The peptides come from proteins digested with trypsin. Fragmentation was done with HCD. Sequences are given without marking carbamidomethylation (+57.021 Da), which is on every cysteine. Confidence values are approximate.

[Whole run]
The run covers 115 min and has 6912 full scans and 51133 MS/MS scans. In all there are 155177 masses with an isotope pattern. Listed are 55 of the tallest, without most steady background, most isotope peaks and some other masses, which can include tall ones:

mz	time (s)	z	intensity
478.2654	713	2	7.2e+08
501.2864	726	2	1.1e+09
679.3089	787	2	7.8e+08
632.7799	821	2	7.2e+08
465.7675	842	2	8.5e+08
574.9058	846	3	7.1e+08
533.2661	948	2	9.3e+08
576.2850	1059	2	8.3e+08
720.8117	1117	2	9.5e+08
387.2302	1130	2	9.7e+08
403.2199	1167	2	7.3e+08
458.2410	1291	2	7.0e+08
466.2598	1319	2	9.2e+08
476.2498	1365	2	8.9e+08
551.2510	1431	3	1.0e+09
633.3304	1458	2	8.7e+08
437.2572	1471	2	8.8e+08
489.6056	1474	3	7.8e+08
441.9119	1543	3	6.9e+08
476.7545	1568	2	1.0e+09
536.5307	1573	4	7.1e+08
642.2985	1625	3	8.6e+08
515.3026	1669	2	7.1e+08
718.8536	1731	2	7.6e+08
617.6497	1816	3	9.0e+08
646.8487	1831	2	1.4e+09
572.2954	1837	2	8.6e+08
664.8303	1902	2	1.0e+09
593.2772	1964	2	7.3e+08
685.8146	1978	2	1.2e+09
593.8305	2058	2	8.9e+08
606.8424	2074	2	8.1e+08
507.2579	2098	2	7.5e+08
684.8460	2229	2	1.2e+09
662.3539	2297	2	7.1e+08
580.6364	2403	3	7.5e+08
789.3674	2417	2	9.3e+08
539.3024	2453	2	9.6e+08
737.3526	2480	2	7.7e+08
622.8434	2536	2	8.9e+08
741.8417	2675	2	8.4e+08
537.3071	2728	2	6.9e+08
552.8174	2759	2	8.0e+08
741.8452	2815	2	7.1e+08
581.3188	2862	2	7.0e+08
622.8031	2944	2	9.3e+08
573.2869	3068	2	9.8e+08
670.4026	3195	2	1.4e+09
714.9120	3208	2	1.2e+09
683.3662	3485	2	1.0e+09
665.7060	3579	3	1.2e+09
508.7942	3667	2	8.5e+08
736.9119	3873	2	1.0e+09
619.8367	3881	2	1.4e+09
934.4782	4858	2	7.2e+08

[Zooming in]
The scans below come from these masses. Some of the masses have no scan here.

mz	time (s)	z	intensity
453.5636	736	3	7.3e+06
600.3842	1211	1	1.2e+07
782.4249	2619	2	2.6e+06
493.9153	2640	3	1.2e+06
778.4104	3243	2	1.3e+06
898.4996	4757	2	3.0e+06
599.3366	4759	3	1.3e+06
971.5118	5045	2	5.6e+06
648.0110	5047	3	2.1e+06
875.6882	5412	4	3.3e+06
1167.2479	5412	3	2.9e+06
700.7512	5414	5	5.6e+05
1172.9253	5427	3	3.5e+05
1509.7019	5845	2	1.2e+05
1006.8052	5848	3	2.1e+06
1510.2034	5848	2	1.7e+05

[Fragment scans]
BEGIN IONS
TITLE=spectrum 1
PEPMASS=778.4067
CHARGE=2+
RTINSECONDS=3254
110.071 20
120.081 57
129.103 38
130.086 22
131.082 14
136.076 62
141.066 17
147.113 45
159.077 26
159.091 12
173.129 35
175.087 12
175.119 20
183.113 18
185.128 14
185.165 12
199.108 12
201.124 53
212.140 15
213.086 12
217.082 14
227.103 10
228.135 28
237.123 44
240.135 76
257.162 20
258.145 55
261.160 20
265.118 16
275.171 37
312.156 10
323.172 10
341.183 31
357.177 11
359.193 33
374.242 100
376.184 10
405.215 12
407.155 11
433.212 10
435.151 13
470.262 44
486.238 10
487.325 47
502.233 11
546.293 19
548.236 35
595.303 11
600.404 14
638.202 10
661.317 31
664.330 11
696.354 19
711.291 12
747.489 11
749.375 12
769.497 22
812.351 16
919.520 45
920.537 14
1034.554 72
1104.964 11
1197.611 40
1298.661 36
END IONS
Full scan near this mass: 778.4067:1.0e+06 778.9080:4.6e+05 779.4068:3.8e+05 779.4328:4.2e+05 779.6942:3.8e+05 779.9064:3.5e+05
Annotation: 120.08 (immonium F), 129.10 (y1-H2O), 130.09 (y1-NH3), 131.08 (a2), 136.08 (immonium Y), 141.07 (b2-H2O), 147.11 (y1), 159.08 (b2), 173.13 (TV-CO internal), 183.11 (TV-H2O internal), 201.12 (TV internal), 228.14 (VQ internal), 237.12 (TY-CO internal), 240.14 (b3-H2O), 257.16 (y2-H2O), 258.15 (b3), 261.16 (FL internal), 265.12 (TY internal), 275.17 (y2), 341.18 (b4-H2O), 359.19 (b4), 374.24 (y3), 376.18 (DFL internal), 433.21 (GDFL internal), 435.15 (DGDF internal), 487.33 (y4), 600.40 (y5), 919.52 (y8), 1034.55 (y9), 1197.61 (y10), 1298.66 (y11)
Best candidate: GTVTYDGDFLIVQK
Confidence in the match: secure

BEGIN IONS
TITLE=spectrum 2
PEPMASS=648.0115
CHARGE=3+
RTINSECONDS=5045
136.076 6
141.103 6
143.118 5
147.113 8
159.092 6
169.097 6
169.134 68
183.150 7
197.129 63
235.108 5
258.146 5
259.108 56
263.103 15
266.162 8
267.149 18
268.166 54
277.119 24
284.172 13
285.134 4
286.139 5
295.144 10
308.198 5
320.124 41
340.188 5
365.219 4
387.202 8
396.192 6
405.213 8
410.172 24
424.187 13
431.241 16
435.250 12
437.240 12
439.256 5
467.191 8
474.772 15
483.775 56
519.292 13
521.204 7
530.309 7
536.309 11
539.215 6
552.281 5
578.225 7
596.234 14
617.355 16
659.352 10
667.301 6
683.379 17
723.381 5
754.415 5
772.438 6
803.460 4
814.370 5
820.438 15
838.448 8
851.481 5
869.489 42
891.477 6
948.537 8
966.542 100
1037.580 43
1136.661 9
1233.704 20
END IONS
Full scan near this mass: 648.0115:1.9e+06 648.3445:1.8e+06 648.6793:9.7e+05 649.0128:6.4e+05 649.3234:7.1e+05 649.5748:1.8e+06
Annotation: 141.10 (AP-CO internal), 147.11 (y1), 169.10 (AP internal), 169.13 (PV-CO internal), 197.13 (PV internal), 235.11 (FD-CO internal), 259.11 (b2-H2O), 263.10 (FD internal), 266.16 (y2-H2O), 267.15 (y2-NH3), 268.17 (GIP internal), 277.12 (b2), 284.17 (y2), 285.13 (FH internal), 286.14 (DGI internal), 295.14 (FF internal), 308.20 (PPI internal), 320.12 (FDG internal), 340.19 (PIE internal), 365.22 (PVAP internal), 396.19 (a3), 410.17 (FFD internal), 424.19 (b3), 431.24 (y3), 435.25 (y7²⁺), 437.24 (PPIE internal), 439.26 (PIEV internal), 467.19 (FFDG internal), 474.77 (y8-H2O²⁺), 483.78 (y8²⁺), 519.29 (y9²⁺), 521.20 (b4-H2O), 530.31 (y4), 536.31 (PPIEV internal), 539.22 (b4), 578.23 (b5-H2O), 596.23 (b5), 617.36 (y11²⁺), 659.35 (y5), 683.38 (PPIEVF internal), 723.38 (PIEVFH internal), 772.44 (y6), 851.48 (y7-H2O), 869.49 (y7), 948.54 (y8-H2O), 966.54 (y8), 1037.58 (y9), 1233.70 (y11)
Best candidate: (ac)-SFFDGIPVAPPIEVFHK
Confidence in the match: secure

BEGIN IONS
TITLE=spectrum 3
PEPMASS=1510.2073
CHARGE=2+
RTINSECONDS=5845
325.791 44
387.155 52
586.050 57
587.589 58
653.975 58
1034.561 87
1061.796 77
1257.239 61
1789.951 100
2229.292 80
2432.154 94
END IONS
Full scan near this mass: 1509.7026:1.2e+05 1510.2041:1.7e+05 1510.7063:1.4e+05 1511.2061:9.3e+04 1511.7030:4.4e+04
Annotation: 387.16 (b3), 1034.56 (y9), 1789.95 (y17), 2432.15 (y23)
Best candidate: EEQAEPDGEEDALNAAAMLGIQAEEFLK at M+1
Confidence in the match: uncertain

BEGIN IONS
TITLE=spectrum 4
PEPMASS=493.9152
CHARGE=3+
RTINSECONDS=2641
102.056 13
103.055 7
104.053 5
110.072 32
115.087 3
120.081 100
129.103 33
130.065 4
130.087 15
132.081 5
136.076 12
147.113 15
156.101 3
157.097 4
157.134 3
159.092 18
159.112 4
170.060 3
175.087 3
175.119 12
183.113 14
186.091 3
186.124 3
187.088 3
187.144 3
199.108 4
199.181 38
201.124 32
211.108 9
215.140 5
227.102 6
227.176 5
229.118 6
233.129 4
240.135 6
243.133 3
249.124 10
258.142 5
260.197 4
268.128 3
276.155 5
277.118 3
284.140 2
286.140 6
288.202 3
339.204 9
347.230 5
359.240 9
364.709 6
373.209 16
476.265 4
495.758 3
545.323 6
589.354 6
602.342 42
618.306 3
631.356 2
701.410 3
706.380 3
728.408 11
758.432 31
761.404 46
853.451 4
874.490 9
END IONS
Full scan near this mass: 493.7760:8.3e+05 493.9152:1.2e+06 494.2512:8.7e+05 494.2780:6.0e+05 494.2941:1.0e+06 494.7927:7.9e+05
Annotation: 102.06 (immonium E), 110.07 (immonium H), 120.08 (immonium F), 129.10 (y1-H2O), 130.09 (y1-NH3), 136.08 (immonium Y), 147.11 (y1), 249.12 (a2), 258.14 (y2-H2O), 276.16 (y2), 277.12 (b2), 373.21 (y3), 495.76 (y8²⁺), 706.38 (y6), 853.45 (y7)
Best candidate: FENVHFGYLPEK
Confidence in the match: probable

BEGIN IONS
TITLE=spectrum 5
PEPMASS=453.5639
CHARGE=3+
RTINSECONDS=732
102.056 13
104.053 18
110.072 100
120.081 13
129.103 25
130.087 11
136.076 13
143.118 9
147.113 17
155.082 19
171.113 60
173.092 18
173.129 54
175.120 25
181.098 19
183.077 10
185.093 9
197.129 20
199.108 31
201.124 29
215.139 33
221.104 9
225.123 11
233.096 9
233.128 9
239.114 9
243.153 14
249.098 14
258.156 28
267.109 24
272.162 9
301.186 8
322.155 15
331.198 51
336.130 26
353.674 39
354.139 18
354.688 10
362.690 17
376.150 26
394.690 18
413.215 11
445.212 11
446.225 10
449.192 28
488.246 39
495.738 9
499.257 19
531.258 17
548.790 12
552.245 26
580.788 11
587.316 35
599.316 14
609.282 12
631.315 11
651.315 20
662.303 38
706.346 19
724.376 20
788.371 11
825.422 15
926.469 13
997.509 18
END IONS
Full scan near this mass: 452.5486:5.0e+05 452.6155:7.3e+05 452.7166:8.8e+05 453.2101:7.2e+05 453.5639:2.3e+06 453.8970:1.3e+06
Annotation: 102.06 (immonium E), 104.05 (immonium M), 110.07 (immonium H), 171.11 (a2), 175.12 (y1), 181.10 (b2-H2O), 199.11 (b2), 258.16 (y2-CH4SO), 272.16 (TVA internal), 322.16 (y2), 354.69 (b7²⁺), 362.69 (y6-CH4SO²⁺), 394.69 (y6²⁺), 413.22 (y7-CH4SO²⁺), 445.21 (y7²⁺), 488.25 (y4-CH4SO), 495.74 (y8²⁺), 499.26 (y9-CH4SO²⁺), 531.26 (y9²⁺), 548.79 (y10-CH4SO²⁺), 552.25 (y4), 580.79 (y10²⁺), 587.32 (y5-CH4SO), 599.32 (y11-CH4SO²⁺), 631.32 (y11²⁺), 651.32 (y5), 724.38 (y6-CH4SO), 788.37 (y6), 825.42 (y7-CH4SO), 926.47 (y8-CH4SO), 997.51 (y9-CH4SO)
Best candidate: PTVATTHVTEM(ox)R
Confidence in the match: secure

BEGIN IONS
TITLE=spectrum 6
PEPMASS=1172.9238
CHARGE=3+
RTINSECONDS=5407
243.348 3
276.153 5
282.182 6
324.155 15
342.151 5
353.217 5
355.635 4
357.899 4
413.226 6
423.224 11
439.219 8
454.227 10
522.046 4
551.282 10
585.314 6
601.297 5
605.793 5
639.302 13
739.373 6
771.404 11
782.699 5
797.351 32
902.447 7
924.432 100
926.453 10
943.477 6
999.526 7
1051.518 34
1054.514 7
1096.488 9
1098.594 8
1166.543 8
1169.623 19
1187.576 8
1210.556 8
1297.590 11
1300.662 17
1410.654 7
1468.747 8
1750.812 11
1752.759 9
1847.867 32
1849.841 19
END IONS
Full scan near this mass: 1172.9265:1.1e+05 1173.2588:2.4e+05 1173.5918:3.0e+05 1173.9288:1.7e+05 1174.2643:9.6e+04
Annotation: 276.15 (y2), 282.18 (LAP internal), 324.16 (PPE internal), 353.22 (ALAP internal), 413.23 (PAMI internal), 423.22 (PPEV internal), 439.22 (y3), 551.28 (PPEVQ internal), 601.30 (PNLEF internal), 639.30 (y5), 924.43 (y16²⁺), 999.53 (b9), 1051.52 (y9), 1098.59 (b10), 1166.54 (y10), 1169.62 (b11), 1297.59 (y11), 1300.66 (b12), 1750.81 (y15), 1847.87 (y16)
Best candidate: LLGDPNLEFVAMP(ox)ALAPPEVQMDPAMIAEYEK at M+1
Confidence in the match: favoured
Other possibilities: LLGDPNLEFVAM(ox)PALAPPEVQMDPAMIAEYEK at M+1 - outside chance

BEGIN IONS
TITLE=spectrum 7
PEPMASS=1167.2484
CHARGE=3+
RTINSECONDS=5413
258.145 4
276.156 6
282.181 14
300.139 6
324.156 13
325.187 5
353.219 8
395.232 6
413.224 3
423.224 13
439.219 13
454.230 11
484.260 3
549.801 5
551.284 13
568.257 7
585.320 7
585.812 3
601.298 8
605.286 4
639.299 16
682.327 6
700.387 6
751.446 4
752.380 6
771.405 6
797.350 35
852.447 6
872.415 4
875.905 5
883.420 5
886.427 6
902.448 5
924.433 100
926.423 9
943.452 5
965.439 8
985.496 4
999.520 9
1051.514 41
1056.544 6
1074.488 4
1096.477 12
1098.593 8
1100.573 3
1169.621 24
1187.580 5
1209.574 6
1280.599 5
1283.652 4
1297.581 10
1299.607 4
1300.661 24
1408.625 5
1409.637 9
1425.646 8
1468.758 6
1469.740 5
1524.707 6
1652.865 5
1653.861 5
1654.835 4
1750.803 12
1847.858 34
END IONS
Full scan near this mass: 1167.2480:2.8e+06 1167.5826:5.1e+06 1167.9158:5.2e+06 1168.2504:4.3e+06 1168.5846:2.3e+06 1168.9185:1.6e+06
Annotation: 258.15 (y2-H2O), 276.16 (y2), 282.18 (PAL internal), 300.14 (AMP internal), 324.16 (PPE internal), 325.19 (PNL internal), 353.22 (PALA internal), 413.22 (MPAL internal), 423.22 (PPEV internal), 439.22 (y3), 454.23 (PNLE internal), 484.26 (PAMIA internal), 551.28 (PPEVQ internal), 568.26 (y4), 601.30 (PNLEF internal), 639.30 (y5), 682.33 (PPEVQM internal), 752.38 (y6), 852.45 (b8), 875.91 (y15²⁺), 883.42 (y7), 924.43 (y16²⁺), 999.52 (b9), 1051.51 (y9), 1098.59 (b10), 1169.62 (b11), 1297.58 (y11), 1300.66 (b12), 1408.63 (y12-NH3), 1425.65 (y12), 1468.76 (b14), 1524.71 (y13), 1652.87 (b16), 1653.86 (b16 isotope), 1750.80 (y15), 1847.86 (y16)
Best candidate: LLGDPNLEFVAMPALAPPEVQMDPAMIAEYEK
Confidence in the match: secure

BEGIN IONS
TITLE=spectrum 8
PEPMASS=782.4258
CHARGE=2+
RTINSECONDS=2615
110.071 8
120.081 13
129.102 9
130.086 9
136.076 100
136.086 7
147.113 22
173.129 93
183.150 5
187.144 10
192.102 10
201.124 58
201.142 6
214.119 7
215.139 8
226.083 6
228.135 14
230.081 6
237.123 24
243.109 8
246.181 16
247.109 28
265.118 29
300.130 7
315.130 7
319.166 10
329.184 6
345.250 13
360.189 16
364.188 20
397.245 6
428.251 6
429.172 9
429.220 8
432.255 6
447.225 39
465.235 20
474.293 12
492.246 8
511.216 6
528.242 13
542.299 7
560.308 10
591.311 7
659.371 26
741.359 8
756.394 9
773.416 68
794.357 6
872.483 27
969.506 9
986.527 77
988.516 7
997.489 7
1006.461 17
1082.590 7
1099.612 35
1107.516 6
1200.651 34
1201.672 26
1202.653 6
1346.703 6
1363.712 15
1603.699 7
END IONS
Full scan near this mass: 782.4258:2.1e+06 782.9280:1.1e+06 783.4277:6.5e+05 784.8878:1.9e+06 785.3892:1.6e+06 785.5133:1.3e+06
Annotation: 129.10 (y1-H2O), 130.09 (y1-NH3), 136.08 (immonium Y), 147.11 (y1), 173.13 (a2), 187.14 (TL-CO internal), 201.12 (b2), 214.12 (NV internal), 215.14 (TL internal), 228.14 (LN internal), 237.12 (YT-CO internal), 246.18 (y2), 247.11 (YT-H2O internal), 265.12 (YT internal), 300.13 (NGQ internal), 315.13 (GQE internal), 329.18 (TLN internal), 345.25 (y3), 364.19 (b3), 428.25 (TLNV internal), 429.17 (NGQE internal), 447.23 (b4-H2O), 465.24 (b4), 474.29 (y4), 492.25 (YTLN internal), 560.31 (b5-H2O), 659.37 (y6), 756.39 (y7-NH3), 773.42 (y7), 872.48 (y8), 969.51 (y9-NH3), 986.53 (y9), 1082.59 (y10-NH3), 1099.61 (y10), 1200.65 (y11), 1346.70 (y12-NH3), 1363.71 (y12)
Best candidate: SIYTLNVNGQEVVK
Confidence in the match: secure

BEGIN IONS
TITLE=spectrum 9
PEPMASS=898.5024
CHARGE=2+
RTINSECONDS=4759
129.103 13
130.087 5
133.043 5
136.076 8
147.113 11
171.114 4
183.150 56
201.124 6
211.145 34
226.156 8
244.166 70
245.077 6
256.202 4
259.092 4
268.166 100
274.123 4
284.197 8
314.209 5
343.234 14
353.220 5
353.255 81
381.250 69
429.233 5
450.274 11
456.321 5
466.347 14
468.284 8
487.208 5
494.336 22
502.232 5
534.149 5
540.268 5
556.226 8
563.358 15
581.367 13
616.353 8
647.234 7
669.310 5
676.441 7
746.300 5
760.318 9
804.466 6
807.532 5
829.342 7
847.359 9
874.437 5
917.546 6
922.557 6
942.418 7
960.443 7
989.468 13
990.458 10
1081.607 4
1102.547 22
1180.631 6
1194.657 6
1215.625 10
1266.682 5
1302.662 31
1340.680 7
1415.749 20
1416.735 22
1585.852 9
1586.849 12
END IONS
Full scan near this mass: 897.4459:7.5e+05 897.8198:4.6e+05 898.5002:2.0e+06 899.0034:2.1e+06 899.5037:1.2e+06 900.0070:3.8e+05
Annotation: 129.10 (y1-H2O), 130.09 (y1-NH3), 133.04 (immonium C(cam)), 147.11 (y1), 171.11 (LG internal), 183.15 (a2), 201.12 (IS internal), 211.15 (b2), 226.16 (y2-H2O), 244.17 (y2), 245.08 (DE internal), 259.09 (EE internal), 268.17 (b3), 274.12 (CI internal), 284.20 (LGI internal), 314.21 (IIS internal), 343.23 (y3), 353.26 (a4), 381.25 (b4), 429.23 (SILD internal), 456.32 (y4), 494.34 (b5), 502.23 (ECIV internal), 534.15 (DEEC internal), 563.36 (b6-H2O), 581.37 (b6), 616.35 (y5), 676.44 (b7-H2O), 807.53 (b8), 874.44 (y7), 922.56 (b9), 989.47 (y8), 1102.55 (y9), 1215.63 (y10), 1302.66 (y11), 1340.68 (b12), 1415.75 (y12), 1585.85 (y14), 1586.85 (y14 isotope)
Best candidate: PLGIISILDEECIVPK
Confidence in the match: secure

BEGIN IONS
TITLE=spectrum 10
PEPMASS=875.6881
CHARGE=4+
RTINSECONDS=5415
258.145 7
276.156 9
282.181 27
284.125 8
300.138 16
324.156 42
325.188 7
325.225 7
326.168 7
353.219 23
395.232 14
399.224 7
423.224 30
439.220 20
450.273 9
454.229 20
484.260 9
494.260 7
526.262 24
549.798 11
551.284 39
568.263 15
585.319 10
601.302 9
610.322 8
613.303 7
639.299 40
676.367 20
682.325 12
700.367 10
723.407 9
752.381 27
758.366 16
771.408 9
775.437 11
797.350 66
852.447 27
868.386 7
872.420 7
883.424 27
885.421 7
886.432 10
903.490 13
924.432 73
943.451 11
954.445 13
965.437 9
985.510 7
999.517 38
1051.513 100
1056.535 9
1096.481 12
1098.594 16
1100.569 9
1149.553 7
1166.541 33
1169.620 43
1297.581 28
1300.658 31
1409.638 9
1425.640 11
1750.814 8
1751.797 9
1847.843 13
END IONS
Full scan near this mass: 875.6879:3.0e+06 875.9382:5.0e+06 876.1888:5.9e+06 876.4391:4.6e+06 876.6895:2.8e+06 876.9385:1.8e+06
The same neutral mass as scan 7, at another charge and at about the same time. Recurring here: scan 7's y6, y7, y9, y11, y12, y15, y16 and y16²⁺.
Annotation: 258.15 (y2-H2O), 276.16 (y2), 282.18 (PAL internal), 284.13 (DPA internal), 300.14 (AMP internal), 324.16 (PPE internal), 325.19 (PNL internal), 326.17 (PEV internal), 353.22 (PALA internal), 399.22 (b4), 423.22 (PPEV internal), 439.22 (y3), 450.27 (PALAP internal), 454.23 (PNLE internal), 484.26 (PAMIA internal), 526.26 (y9²⁺), 551.28 (PPEVQ internal), 568.26 (y4), 601.30 (PNLEF internal), 610.32 (b6), 613.30 (PAMIAE internal), 639.30 (y5), 682.33 (PPEVQM internal), 700.37 (PNLEFV internal), 723.41 (b7), 752.38 (y6), 852.45 (b8), 883.42 (y7), 924.43 (y16²⁺), 999.52 (b9), 1051.51 (y9), 1098.59 (b10), 1166.54 (y10), 1169.62 (b11), 1297.58 (y11), 1300.66 (b12), 1425.64 (y12), 1750.81 (y15), 1847.84 (y16)
Best candidate: LLGDPNLEFVAMPALAPPEVQMDPAMIAEYEK
Confidence in the match: secure

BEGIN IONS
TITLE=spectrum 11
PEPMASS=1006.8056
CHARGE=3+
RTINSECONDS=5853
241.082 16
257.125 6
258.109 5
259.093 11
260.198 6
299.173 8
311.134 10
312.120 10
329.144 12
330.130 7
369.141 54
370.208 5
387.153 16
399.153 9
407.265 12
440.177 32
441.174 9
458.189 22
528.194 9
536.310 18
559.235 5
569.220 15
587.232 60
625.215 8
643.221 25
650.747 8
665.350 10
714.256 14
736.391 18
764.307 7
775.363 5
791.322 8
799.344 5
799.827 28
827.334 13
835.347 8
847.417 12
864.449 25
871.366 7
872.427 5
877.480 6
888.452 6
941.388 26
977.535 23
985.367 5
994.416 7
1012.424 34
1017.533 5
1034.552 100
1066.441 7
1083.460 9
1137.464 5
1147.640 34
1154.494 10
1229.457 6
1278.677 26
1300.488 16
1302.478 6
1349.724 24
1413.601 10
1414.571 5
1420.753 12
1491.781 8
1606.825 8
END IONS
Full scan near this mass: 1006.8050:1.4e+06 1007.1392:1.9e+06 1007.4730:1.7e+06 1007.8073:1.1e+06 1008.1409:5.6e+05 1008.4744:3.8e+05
Annotation: 241.08 (b2-H2O), 257.13 (NAA internal), 258.11 (EQ internal), 259.09 (b2), 260.20 (y2), 299.17 (ALN internal), 311.13 (EQA-H2O internal), 312.12 (AEE-H2O internal), 329.14 (EQA internal), 330.13 (AEE internal), 369.14 (b3-H2O), 370.21 (ALNA internal), 387.15 (b3), 399.15 (EPDG internal), 407.27 (y3), 440.18 (b4-H2O), 458.19 (b4), 528.19 (PDGEE internal), 536.31 (y4), 559.24 (a5), 569.22 (b5-H2O), 587.23 (b5), 643.22 (PDGEED internal), 665.35 (y5), 736.39 (y6), 847.42 (y7-NH3), 864.45 (y7), 977.54 (y8), 985.37 (b9), 1017.53 (y19²⁺), 1034.55 (y9), 1147.64 (y10), 1229.46 (b11), 1278.68 (y11), 1300.49 (b12), 1349.72 (y12), 1420.75 (y13), 1491.78 (y14)
Best candidate: EEQAEPDGEEDALNAAAMLGIQAEEFLK
Confidence in the match: secure

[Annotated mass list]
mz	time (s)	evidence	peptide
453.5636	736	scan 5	PTVATTHVTEM(ox)R
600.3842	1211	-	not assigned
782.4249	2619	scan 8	SIYTLNVNGQEVVK
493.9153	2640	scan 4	FENVHFGYLPEK
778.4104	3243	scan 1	GTVTYDGDFLIVQK
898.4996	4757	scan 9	PLGIISILDEECIVPK
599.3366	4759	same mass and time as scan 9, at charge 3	PLGIISILDEECIVPK
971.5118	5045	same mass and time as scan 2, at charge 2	(ac)-SFFDGIPVAPPIEVFHK
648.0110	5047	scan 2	(ac)-SFFDGIPVAPPIEVFHK
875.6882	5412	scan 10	LLGDPNLEFVAMPALAPPEVQMDPAMIAEYEK
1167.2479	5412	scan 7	LLGDPNLEFVAMPALAPPEVQMDPAMIAEYEK
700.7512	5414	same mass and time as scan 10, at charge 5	LLGDPNLEFVAMPALAPPEVQMDPAMIAEYEK
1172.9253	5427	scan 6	LLGDPNLEFVAMP(ox)ALAPPEVQMDPAMIAEYEK at M+1 (site uncertain)
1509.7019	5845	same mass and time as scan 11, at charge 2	EEQAEPDGEEDALNAAAMLGIQAEEFLK
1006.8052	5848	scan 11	EEQAEPDGEEDALNAAAMLGIQAEEFLK
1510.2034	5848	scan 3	EEQAEPDGEEDALNAAAMLGIQAEEFLK at M+1 (uncertain)